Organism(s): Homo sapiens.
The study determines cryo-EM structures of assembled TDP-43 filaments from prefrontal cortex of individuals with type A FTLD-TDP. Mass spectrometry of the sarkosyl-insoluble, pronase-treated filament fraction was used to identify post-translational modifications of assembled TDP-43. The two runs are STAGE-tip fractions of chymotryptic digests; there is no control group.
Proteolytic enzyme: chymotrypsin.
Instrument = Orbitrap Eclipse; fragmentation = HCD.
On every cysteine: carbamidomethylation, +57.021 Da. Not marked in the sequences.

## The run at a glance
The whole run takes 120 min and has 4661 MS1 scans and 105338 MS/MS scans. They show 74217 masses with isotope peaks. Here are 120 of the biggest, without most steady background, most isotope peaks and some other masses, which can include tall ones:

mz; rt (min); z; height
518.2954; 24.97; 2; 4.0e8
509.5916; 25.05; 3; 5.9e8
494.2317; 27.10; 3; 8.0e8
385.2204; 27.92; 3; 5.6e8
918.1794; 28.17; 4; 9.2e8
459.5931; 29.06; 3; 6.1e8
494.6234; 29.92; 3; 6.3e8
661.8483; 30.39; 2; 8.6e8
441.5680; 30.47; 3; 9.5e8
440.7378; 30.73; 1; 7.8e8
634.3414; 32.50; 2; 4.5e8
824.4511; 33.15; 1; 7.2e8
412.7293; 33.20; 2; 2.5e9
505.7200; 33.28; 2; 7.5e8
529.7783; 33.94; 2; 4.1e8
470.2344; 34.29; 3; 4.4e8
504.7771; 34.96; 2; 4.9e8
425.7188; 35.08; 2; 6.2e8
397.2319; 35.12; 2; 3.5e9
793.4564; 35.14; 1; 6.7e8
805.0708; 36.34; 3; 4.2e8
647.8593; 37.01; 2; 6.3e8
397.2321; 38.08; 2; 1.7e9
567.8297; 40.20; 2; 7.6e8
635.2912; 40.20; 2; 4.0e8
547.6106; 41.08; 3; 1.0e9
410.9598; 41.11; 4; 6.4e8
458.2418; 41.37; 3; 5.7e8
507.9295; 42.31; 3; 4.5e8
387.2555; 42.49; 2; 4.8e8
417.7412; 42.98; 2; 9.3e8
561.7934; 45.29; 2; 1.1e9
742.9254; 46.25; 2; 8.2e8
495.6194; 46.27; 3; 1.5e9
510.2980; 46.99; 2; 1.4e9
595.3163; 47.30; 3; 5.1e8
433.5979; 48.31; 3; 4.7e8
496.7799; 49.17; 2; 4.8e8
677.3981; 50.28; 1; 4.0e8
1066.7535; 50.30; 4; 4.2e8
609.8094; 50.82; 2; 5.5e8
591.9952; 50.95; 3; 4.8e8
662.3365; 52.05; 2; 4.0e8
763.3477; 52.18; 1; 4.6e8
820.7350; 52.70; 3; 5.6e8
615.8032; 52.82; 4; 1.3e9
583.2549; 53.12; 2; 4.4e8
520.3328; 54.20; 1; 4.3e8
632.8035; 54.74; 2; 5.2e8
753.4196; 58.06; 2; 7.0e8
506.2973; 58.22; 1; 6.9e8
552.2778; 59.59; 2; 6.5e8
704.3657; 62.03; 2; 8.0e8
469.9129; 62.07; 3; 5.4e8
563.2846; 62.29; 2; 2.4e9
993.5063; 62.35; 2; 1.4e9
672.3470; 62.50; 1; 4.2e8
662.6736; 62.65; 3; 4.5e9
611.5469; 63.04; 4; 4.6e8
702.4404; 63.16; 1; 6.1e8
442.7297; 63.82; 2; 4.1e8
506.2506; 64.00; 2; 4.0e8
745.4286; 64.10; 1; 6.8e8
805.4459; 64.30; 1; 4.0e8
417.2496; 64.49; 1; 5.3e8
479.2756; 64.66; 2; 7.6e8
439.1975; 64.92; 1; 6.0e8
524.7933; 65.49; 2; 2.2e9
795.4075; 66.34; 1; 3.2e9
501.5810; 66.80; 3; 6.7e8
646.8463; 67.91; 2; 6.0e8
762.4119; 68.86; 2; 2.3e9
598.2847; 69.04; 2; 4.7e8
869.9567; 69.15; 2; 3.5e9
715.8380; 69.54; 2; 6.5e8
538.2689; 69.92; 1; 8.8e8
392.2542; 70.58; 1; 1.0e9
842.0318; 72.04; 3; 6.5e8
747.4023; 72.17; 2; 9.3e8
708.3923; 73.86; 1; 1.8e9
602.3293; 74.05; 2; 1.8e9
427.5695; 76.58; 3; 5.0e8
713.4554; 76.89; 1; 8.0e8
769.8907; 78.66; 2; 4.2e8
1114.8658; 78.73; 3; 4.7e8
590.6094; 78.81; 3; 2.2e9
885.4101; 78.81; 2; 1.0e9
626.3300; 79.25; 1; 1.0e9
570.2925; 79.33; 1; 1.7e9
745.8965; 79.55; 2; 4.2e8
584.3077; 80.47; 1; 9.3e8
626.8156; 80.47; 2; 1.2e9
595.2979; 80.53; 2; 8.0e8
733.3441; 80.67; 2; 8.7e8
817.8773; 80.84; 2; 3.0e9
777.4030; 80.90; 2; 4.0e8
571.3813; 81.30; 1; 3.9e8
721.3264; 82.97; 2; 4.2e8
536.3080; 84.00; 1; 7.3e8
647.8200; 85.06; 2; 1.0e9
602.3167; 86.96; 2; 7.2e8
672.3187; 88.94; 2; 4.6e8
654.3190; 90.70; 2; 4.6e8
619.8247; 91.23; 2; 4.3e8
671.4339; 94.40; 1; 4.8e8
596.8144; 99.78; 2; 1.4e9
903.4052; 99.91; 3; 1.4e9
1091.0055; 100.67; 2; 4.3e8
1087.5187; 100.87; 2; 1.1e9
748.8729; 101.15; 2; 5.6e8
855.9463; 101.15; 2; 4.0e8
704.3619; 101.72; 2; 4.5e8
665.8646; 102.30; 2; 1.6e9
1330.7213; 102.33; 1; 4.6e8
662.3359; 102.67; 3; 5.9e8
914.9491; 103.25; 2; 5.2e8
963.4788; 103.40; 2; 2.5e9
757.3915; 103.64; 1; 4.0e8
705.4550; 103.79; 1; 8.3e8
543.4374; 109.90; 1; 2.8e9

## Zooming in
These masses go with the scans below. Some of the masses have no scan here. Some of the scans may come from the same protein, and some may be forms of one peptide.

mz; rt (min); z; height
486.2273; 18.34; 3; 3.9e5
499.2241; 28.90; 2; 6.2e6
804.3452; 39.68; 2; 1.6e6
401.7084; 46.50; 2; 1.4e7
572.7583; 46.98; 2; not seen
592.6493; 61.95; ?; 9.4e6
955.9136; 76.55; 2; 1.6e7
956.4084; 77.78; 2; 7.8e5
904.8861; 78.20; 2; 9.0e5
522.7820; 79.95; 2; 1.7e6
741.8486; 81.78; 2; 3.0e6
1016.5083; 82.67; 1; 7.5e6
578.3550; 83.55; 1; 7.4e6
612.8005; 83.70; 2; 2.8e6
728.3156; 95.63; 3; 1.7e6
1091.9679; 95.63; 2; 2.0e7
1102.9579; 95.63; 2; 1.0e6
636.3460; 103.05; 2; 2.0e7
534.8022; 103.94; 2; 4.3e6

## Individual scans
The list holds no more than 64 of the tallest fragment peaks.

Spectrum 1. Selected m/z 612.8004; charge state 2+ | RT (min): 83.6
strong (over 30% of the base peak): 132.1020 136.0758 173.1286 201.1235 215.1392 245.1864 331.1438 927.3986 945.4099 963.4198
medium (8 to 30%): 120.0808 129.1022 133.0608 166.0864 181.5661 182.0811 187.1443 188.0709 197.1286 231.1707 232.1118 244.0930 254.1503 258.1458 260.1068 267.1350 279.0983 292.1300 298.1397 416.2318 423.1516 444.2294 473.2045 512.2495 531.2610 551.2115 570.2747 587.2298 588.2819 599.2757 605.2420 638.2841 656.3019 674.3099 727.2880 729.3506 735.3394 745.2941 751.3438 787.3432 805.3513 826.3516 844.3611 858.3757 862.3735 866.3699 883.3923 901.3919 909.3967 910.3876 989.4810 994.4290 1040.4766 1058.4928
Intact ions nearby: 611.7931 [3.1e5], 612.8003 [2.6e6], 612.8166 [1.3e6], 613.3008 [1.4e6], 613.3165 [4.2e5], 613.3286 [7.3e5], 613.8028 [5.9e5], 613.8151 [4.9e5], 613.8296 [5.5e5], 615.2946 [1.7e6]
What it could be:
1) CVALSGYDQVL [99%]
Protein: Guanine nucleotide-binding protein G(o) subunit alpha (GNAO1, P09471)
Marked peaks:
y1	132.1020
imm Y	136.0758
y2	231.1707
a2	232.1118
int. LSG	258.1458
b2	260.1068
b3	331.1438
a4	416.2318
int. SGYD	423.1516
b4	444.2294
b5	531.2610
b6-H2O	570.2747
b6	588.2819
b7	751.3438
b8	866.3699
b9	994.4290

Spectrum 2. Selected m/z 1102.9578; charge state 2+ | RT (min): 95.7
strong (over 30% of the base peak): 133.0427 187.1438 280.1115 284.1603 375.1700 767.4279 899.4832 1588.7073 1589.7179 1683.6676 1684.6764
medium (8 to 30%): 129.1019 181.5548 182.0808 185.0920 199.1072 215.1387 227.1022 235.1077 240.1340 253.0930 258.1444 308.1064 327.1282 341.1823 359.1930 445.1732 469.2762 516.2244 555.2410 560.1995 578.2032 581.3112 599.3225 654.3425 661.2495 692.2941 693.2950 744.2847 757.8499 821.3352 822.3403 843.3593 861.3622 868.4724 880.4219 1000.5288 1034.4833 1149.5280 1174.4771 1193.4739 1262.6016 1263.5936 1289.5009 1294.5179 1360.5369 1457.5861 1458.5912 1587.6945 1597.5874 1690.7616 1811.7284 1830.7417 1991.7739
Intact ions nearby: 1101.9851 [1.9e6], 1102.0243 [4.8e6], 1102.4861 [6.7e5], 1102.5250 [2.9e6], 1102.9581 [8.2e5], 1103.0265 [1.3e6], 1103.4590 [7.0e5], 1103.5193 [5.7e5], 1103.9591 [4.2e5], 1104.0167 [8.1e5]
What it could be:
1) TICFPEYTGPNTYEDAAAY plus a sodium ion in place of a proton (+21.982 Da), site not determined [40%]
Protein: Guanine nucleotide-binding protein G(o) subunit alpha (GNAO1, P09471), if the peptide is right
Marked peaks:
imm C(cam)	133.0427
y1	182.0808
a2	187.1438
b2	215.1387
y2-H2O	235.1077
b3	375.1700
y6	661.2495
y11	1193.4739
y12	1294.5179
y13	1457.5861
y13 13C	1458.5912
y15	1683.6676
y15 13C	1684.6764
y16	1830.7417

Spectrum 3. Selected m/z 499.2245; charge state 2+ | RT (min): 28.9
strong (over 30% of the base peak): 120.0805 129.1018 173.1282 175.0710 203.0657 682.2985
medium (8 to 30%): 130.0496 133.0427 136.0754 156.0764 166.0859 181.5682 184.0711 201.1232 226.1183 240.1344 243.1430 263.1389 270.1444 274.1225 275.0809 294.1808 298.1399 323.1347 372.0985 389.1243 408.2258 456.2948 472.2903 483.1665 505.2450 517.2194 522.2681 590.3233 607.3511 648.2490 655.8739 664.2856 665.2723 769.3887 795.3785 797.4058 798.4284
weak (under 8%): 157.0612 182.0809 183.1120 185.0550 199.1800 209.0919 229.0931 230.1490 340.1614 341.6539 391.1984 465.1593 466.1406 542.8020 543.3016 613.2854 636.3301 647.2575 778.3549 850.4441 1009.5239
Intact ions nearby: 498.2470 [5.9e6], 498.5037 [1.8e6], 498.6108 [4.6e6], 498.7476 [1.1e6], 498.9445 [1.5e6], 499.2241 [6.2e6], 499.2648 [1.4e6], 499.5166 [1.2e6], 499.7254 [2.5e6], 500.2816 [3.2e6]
What it could be:
1) DSICNNKF [99%]
Protein: Guanine nucleotide-binding protein G(o) subunit alpha (GNAO1, P09471)
Marked peaks:
imm F	120.0805
imm C(cam)	133.0427
y1	166.0859
a2	175.0710
b2-H2O	185.0550
b2	203.0657
y2	294.1808
b3-H2O	298.1399
y5++	341.6539
int. CNN	389.1243
y3-NH3	391.1984
y3	408.2258
y4-NH3	505.2450
int. CNNK	517.2194
y4	522.2681
y5-NH3	665.2723
y5	682.2985
y6-NH3	778.3549
y6	795.3785

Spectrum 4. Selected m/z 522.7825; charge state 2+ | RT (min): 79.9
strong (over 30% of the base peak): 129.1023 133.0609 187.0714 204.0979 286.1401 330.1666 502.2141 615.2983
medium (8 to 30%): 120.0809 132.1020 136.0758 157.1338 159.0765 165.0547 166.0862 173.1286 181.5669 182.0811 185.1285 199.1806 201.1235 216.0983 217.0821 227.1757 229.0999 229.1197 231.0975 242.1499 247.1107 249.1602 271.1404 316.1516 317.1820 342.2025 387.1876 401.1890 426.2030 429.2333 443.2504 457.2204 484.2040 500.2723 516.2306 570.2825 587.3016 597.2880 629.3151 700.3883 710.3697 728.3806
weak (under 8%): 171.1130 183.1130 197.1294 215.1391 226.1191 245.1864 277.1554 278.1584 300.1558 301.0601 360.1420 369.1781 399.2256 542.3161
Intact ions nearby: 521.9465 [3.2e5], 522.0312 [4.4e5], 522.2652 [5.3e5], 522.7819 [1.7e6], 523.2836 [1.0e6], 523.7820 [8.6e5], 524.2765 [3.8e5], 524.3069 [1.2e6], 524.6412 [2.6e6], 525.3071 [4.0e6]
What it could be:
1) DAVTDIIIAN [99%]
Protein: Guanine nucleotide-binding protein G(o) subunit alpha (GNAO1, P09471)
Marked peaks:
y1	133.0609
int. IA-CO	157.1338
a2	159.0765
int. AV	171.1130
int. VT-CO	173.1286
int. VT-H2O	183.1130
int. IA	185.1285
b2	187.0714
int. II-CO	199.1806
int. VT	201.1235
y2	204.0979
int. TD	217.0821
int. II	227.1757
int. DI	229.1197
b3	286.1401
y3-NH3	300.1558
int. VTD	316.1516
y3	317.1820
int. TDI	330.1666
int. DII	342.2025
b4-H2O	369.1781
b4	387.1876
int. VTDI	429.2333
int. TDII	443.2504
b5-H2O	484.2040
b5	502.2141
a6	587.3016
b6-H2O	597.2880
b6	615.2983
a7	700.3883
b7-H2O	710.3697
b7	728.3806

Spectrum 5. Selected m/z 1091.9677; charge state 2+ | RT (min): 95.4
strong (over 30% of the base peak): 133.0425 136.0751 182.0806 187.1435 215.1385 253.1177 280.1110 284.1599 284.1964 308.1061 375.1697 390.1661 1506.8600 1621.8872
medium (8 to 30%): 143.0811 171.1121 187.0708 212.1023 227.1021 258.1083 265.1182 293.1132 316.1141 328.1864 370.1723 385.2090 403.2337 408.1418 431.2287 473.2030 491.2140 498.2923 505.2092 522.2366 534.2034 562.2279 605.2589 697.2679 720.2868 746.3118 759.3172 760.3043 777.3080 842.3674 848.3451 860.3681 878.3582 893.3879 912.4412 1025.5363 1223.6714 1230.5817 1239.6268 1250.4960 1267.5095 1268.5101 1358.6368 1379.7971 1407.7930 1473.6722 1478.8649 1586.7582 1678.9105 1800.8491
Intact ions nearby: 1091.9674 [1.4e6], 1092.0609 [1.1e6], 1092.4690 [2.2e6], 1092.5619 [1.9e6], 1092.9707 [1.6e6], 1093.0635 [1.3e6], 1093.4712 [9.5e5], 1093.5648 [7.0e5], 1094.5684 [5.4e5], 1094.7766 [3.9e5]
What it could be:
1) TICFPEYTGPNTYEDAAAY [90%]
Protein: Guanine nucleotide-binding protein G(o) subunit alpha (GNAO1, P09471)
Marked peaks:
imm C(cam)	133.0425
imm Y	136.0751
y1	182.0806
a2	187.1435
b2	215.1385
y2	253.1177
int. DAA	258.1083
int. EDA	316.1141
int. TGPN	370.1723
b3	375.1697
int. PEY	390.1661
int. YED	408.1418
int. PEYT	491.2140
b4	522.2366
int. CFPE	534.2034
int. PNTYE	605.2589
int. PNTYED	720.2868
b7-H2O	893.3879

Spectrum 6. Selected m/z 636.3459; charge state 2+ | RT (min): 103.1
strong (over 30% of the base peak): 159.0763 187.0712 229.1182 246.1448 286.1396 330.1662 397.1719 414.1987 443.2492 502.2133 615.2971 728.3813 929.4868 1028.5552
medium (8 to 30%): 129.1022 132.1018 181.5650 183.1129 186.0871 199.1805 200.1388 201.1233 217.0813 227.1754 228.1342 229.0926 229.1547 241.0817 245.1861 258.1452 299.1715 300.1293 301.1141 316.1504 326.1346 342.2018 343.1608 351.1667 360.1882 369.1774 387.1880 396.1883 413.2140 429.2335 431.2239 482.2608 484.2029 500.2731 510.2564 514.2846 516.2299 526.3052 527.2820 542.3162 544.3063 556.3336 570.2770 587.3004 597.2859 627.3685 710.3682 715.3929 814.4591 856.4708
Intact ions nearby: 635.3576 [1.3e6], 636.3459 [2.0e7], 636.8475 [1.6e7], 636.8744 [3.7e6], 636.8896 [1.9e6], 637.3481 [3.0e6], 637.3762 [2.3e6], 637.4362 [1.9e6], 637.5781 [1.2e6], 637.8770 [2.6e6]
Compared with scan 4, the neutral mass is about 227.13 Da heavier. Recurring here: scan 4's b2, b3, b4, b5, b6 and b7. Shifted by that mass: scan 4's y1 to 360.1882 (y3 here), y2 to 431.2239 (y4 here), y3 to 544.3063 (y5 here).
What it could be:
1) DAVTDIIIANNL [99%]
Protein: Guanine nucleotide-binding protein G(o) subunit alpha (GNAO1, P09471)
Marked peaks:
y1	132.1018
a2	159.0763
int. VT-H2O	183.1129
int. AN	186.0871
b2	187.0712
int. II-CO	199.1805
int. VT	201.1233
int. TD	217.0813
int. II	227.1754
y2-H2O	228.1342
int. NN	229.0926
y2-NH3	229.1182
y2	246.1448
a3	258.1452
b3	286.1396
int. IAN	299.1715
int. ANN	300.1293
int. VTD	316.1504
int. TDI	330.1662
int. DII	342.2018
y3-NH3	343.1608
y3	360.1882
b4-H2O	369.1774
b4	387.1880
y4-H2O	413.2140
y4-NH3	414.1987
int. VTDI	429.2335
y4	431.2239
int. TDII	443.2492
b5-H2O	484.2029
b5	502.2133
y5-NH3	527.2820
y5	544.3063
a6	587.3004
b6-H2O	597.2859
b6	615.2971
b7-H2O	710.3682
b7	728.3813

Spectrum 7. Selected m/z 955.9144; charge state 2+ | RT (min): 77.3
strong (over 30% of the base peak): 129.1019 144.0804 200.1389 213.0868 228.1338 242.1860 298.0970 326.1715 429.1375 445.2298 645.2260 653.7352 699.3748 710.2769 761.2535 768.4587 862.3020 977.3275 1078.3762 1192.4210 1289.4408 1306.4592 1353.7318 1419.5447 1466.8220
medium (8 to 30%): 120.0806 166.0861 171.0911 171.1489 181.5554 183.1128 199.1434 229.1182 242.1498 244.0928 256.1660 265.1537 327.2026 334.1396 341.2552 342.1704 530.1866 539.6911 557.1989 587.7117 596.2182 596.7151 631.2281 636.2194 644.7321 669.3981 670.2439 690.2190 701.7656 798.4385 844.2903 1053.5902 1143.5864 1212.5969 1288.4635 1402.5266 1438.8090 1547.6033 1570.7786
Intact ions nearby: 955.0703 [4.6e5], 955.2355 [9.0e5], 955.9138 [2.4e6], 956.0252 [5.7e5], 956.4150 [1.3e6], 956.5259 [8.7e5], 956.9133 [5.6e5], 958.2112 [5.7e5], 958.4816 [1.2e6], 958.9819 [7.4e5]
What it could be:
1) CHMTCATDTNNIQVVF [99%]
Protein: Guanine nucleotide-binding protein G(o) subunit alpha (GNAO1, P09471)
Marked peaks:
imm F	120.0806
y1	166.0861
int. VV-CO	171.1489
int. VV	199.1434
int. NI-CO	200.1389
int. NI	228.1338
int. IQ	242.1498
y2	265.1537
b2	298.0970
int. QVV	327.2026
b3	429.1375
b4	530.1866
b9++	539.6911
b10-H2O++	587.7117
b10++	596.7151
b11-H2O++	644.7321
b11-NH3++	645.2260
b11++	653.7352
b5	690.2190
b12-NH3++	701.7656
b12++	710.2769
b6	761.2535
b7-H2O	844.2903
b7	862.3020
b8	977.3275
b9	1078.3762
b10	1192.4210
b11-NH3	1289.4408
b11	1306.4592
b12-NH3	1402.5266
b12	1419.5447
b13	1547.6033

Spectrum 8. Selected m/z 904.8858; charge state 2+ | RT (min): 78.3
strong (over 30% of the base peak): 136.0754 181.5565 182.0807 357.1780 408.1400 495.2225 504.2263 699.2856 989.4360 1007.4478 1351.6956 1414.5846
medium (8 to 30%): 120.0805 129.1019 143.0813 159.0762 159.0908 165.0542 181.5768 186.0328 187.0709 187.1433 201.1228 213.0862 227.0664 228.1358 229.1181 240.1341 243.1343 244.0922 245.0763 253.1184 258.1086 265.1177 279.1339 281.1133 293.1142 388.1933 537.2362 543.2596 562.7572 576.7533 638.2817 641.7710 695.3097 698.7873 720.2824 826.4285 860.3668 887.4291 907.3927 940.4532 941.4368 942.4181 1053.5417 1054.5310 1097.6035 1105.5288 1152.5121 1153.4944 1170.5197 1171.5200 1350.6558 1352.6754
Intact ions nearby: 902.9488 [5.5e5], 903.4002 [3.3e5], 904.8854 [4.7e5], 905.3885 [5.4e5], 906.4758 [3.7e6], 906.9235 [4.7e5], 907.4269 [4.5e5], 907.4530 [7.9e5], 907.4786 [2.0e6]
What it could be:
1) FPEYTGPNTYEDAAAY [99%]
Protein: Guanine nucleotide-binding protein G(o) subunit alpha (GNAO1, P09471)
Marked peaks:
imm F	120.0805
imm Y	136.0754
y1	182.0807
y2	253.1184
int. DAA	258.1086
int. YED	408.1400
b4	537.2362
b5	638.2817
b6	695.3097
int. PNTYED	720.2824
b9-H2O	989.4360
b9	1007.4478
b10-H2O	1152.5121
b10-NH3	1153.4944
b10	1170.5197
b10 13C	1171.5200
b12	1414.5846

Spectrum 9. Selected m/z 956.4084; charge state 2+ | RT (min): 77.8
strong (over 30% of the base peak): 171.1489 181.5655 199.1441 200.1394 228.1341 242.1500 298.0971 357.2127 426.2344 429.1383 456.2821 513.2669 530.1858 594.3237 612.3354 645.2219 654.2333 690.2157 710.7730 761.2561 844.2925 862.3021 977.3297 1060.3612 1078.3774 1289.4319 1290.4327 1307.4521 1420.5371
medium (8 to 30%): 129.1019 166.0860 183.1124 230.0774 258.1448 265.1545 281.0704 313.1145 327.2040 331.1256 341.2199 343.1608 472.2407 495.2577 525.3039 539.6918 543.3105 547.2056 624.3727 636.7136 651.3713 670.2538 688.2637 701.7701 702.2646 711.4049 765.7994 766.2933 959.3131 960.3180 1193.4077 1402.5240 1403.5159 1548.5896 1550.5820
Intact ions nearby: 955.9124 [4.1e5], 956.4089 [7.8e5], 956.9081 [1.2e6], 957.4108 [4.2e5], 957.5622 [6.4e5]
Compared with scan 7, the neutral mass is about 0.99 Da heavier. Recurring here: scan 7's b5, b6, b7, b8, b9, b9++, y1 and y2. Moved by the same mass, divided by the ion's charge: that scan's b10 to 1193.4077, b11 to 1307.4521, b11++ to 654.2333, b12 to 1420.5371, b12++ to 710.7730.
What it could be:
1) CHMTCATDTN[Deamidated]NIQVVF [70%]
2) CHMTCATDTNN[Deamidated]IQVVF [30%]
The peaks do not settle the modification site.
Protein: Guanine nucleotide-binding protein G(o) subunit alpha (GNAO1, P09471)
Marked peaks, taking the likeliest candidate:
y1	166.0860
int. VV-CO	171.1489
int. VV	199.1441
int. NI-CO	200.1394
int. NI	228.1341
int. N[Deamidated]N	230.0774
int. IQ	242.1500
y2	265.1545
b2	298.0971
int. TN[Deamidated]N-H2O	313.1145
int. QVV	327.2040
int. TN[Deamidated]N	331.1256
int. IQV	341.2199
int. N[Deamidated]NI	343.1608
b3	429.1383
b4	530.1858
b9++	539.6918
b11-H2O++	645.2219
b11++	654.2333
b5	690.2157
b12-H2O++	701.7701
b12-NH3++	702.2646
b12++	710.7730
b6	761.2561
b13-H2O++	765.7994
b13-NH3++	766.2933
b7-H2O	844.2925
b7	862.3021
b8-H2O	959.3131
b8-H2O 13C	960.3180
b8	977.3297
b9-H2O	1060.3612
b9	1078.3774
b10	1193.4077
b11-H2O	1289.4319
b11-NH3	1290.4327
b11	1307.4521
b12-H2O	1402.5240
b12-NH3	1403.5159
b12	1420.5371
b13	1548.5896

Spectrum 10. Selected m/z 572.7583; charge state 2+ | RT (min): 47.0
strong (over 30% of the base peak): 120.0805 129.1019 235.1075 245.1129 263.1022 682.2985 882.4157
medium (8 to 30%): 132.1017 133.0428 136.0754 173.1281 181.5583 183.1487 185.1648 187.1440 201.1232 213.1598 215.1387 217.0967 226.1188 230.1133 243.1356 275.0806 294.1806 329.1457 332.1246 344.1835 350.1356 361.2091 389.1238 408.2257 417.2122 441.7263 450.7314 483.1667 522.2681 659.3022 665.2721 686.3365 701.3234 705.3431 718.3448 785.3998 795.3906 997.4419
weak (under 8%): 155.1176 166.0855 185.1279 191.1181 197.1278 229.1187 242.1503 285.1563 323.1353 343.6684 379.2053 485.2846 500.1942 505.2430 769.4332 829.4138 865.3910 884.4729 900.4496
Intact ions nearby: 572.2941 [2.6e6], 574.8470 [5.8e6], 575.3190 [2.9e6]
Relative to scan 3, this peptide measures about 147.07 Da heavier. Shared peaks include that scan's y1, y2, y3, y4, y5 and y6. Shifted by that mass: scan 3's b2 to 350.1356 (b3 here).
What it could be:
1) FDSICNNKF [99%]
Protein: Guanine nucleotide-binding protein G(o) subunit alpha (GNAO1, P09471)
Marked peaks:
imm F	120.0805
imm C(cam)	133.0428
y1	166.0855
int. SI-CO	173.1281
int. SI	201.1232
a2	235.1075
b2	263.1022
int. CN	275.0806
y2	294.1806
b3-H2O	332.1246
b3	350.1356
int. CNN	389.1238
y3	408.2257
y4-NH3	505.2430
y4	522.2681
y5-NH3	665.2721
y5	682.2985
y6	795.3906
y7-NH3	865.3910
y7	882.4157
y8	997.4419

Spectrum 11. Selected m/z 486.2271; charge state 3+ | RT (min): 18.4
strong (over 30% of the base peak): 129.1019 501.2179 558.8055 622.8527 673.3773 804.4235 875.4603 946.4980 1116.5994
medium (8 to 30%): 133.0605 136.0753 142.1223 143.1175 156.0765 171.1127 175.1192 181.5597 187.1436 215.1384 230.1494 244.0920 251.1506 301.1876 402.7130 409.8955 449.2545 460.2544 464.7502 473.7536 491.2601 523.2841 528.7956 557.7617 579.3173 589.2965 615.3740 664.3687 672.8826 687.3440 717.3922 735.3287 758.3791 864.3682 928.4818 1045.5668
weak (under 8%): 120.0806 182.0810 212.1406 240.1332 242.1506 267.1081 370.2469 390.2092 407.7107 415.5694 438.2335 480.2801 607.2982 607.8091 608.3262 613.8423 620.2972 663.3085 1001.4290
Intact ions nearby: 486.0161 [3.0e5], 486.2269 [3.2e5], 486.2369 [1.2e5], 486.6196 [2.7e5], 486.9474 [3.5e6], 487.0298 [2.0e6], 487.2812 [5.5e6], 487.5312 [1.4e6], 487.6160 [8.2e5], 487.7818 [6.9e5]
What it could be:
1) DQVLHEDETTNR [99%]
Protein: Guanine nucleotide-binding protein G(o) subunit alpha (GNAO1, P09471)
Marked peaks:
y1	175.1192
b2	244.0920
y3	390.2092
b4-H2O	438.2335
y4	491.2601
y8++	501.2179
y9++	557.7617
y10++	607.2982
y5	620.2972
y6	735.3287
y7	864.3682
y8	1001.4290

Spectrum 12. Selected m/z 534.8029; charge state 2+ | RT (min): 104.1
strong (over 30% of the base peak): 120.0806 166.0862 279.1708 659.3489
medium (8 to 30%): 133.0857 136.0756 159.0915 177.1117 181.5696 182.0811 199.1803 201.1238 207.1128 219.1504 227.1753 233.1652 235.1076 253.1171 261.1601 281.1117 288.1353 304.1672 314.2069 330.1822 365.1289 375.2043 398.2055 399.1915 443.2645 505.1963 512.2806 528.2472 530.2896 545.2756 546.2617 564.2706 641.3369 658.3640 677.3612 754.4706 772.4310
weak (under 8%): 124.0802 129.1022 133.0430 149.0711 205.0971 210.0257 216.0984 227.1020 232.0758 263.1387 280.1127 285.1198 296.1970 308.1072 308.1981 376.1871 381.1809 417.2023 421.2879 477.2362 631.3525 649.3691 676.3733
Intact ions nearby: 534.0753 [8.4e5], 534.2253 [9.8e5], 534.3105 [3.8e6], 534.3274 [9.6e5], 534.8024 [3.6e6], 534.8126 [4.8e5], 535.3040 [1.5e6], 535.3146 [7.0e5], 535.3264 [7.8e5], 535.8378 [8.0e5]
What it could be:
1) FIDTSIILF [98%]
Protein: Guanine nucleotide-binding protein G(o) subunit alpha (GNAO1, P09471)
Marked peaks:
imm F	120.0806
y1	166.0862
int. II-CO	199.1803
int. SI	201.1238
int. II	227.1753
a2	233.1652
b2	261.1601
y2	279.1708
int. SII-H2O	296.1970
int. SII	314.2069
b3	376.1871
b4	477.2362
b5-H2O	546.2617
b5	564.2706
b6-H2O	659.3489
b7-H2O	772.4310

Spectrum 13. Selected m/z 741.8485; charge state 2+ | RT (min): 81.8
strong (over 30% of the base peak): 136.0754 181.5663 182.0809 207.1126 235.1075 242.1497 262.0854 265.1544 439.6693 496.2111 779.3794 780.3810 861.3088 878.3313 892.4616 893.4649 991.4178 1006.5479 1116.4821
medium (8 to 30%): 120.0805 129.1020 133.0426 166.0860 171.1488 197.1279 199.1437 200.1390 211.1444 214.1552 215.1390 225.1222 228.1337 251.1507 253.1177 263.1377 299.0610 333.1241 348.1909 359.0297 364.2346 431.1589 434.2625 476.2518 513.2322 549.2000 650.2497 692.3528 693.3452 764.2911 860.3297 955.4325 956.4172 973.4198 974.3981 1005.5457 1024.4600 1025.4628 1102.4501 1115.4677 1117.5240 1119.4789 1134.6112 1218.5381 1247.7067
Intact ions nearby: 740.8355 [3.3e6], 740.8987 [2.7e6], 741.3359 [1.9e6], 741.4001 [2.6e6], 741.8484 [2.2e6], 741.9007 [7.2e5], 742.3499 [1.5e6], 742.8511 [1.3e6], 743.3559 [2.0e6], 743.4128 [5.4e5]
Relative to scan 7, the neutral mass is about 428.13 Da lighter. Shared peaks include that scan's y1 and y2. Shifted by that mass: scan 7's b5 to 262.0854 (b2 here), b6 to 333.1241 (b3 here), b8 to 549.2000 (b5 here), b9 to 650.2497 (b6 here), b10 to 764.2911 (b7 here).
What it could be:
1) TCATDTNNIQVVF [99%]
Protein: Guanine nucleotide-binding protein G(o) subunit alpha (GNAO1, P09471)
Marked peaks:
imm F	120.0805
imm C(cam)	133.0426
y1	166.0860
b2	262.0854
y2	265.1544
b3	333.1241
b5	549.2000
b6	650.2497
b7	764.2911
b8-H2O	860.3297
b8-NH3	861.3088
b8	878.3313
b9-H2O	973.4198
b9-NH3	974.3981
b9	991.4178
b10-NH3	1102.4501
b10	1119.4789
b11	1218.5381

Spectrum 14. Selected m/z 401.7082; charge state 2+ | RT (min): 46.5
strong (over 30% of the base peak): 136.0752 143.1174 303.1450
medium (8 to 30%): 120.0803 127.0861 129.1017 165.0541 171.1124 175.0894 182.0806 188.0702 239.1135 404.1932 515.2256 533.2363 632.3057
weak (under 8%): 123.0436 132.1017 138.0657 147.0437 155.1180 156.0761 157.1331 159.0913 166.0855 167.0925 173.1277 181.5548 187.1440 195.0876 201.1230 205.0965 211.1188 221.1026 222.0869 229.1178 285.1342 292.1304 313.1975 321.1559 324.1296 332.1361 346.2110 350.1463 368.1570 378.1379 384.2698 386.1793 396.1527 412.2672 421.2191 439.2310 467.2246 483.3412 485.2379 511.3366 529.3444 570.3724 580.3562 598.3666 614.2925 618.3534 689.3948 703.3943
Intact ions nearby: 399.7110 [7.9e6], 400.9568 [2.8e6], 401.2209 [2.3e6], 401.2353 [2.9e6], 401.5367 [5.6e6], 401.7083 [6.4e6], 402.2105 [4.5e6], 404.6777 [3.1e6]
What it could be:
1) GIVETHF [99%]
Protein: Guanine nucleotide-binding protein G(o) subunit alpha (GNAO1, P09471) (or a close relative)
Marked peaks:
imm F	120.0803
a2	143.1174
y1	166.0855
b2	171.1124
int. VE-CO	201.1230
int. TH-CO	211.1188
int. TH-H2O	221.1026
int. VE	229.1178
int. TH	239.1135
y2-H2O	285.1342
y2	303.1450
int. ETH-H2O	350.1463
int. ETH	368.1570
y3-H2O	386.1793
y3	404.1932
int. VETH	467.2246
y4-H2O	515.2256
y4	533.2363
y5-H2O	614.2925
y5	632.3057

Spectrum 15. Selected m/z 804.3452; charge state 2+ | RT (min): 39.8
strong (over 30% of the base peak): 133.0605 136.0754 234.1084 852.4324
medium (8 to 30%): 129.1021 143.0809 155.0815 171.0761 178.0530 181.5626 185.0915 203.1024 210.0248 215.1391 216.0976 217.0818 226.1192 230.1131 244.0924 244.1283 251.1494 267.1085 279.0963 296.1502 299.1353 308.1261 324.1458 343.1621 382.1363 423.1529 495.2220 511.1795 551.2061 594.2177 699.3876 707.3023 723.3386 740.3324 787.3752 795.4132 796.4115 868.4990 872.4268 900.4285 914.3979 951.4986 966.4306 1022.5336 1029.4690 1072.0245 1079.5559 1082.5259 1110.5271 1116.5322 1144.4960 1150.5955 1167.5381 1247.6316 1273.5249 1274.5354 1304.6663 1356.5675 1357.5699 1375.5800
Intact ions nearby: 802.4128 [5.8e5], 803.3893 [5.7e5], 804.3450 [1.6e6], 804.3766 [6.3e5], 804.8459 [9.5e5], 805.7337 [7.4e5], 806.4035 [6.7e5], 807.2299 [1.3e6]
What it could be:
1) SGYDQVLHEDETTN [99%]
Protein: Guanine nucleotide-binding protein G(o) subunit alpha (GNAO1, P09471)
Marked peaks:
y1	133.0605
imm Y	136.0754
y2-H2O	216.0976
y2-NH3	217.0818
y2	234.1084
b3	308.1261
int. DQV	343.1621
int. HED	382.1363
b4	423.1529
int. LHED	495.2220
int. HEDE	511.1795
b5	551.2061
a8	872.4268
b8	900.4285
b9	1029.4690
b10	1144.4960
y10-H2O	1167.5381
b11	1273.5249
b11 13C	1274.5354
b12-H2O	1356.5675
b12-NH3	1357.5699

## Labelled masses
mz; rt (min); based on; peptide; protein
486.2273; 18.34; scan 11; DQVLHEDETTNR; GNAO1
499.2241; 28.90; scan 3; DSICNNKF; GNAO1
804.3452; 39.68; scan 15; SGYDQVLHEDETTN; GNAO1
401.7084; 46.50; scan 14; GIVETHF; GNAO1 (or a close relative)
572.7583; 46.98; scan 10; FDSICNNKF; GNAO1
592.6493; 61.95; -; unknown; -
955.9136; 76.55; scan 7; CHMTCATDTNNIQVVF; GNAO1
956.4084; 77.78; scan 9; CHMTCATDTN[Deamidated]NIQVVF (site uncertain); GNAO1
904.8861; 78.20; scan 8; FPEYTGPNTYEDAAAY; GNAO1
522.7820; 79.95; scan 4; DAVTDIIIAN; GNAO1
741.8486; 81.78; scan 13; TCATDTNNIQVVF; GNAO1
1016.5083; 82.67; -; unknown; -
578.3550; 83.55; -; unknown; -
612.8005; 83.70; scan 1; CVALSGYDQVL; GNAO1
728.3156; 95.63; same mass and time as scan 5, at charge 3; TICFPEYTGPNTYEDAAAY; GNAO1
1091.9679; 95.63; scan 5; TICFPEYTGPNTYEDAAAY; GNAO1
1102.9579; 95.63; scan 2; TICFPEYTGPNTYEDAAAY with a sodium ion in place of a proton (+21.982 Da); the site is not settled (only a guess); GNAO1, if the peptide is right
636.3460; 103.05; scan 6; DAVTDIIIANNL; GNAO1
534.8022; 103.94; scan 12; FIDTSIILF; GNAO1

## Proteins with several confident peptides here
- Scans 1, 3, 4, 5, 6, 7, 8, 9, 10, 11, 12, 13, 14 and 15: 13 peptides of Guanine nucleotide-binding protein G(o) subunit alpha (GNAO1, P09471). These scans cover residues 184-190, 225-243, 251-268, 285-303 and 321-348 of its 354 residues. 1 of the peptides could also come from a close relative. Scan 2 may belong here too.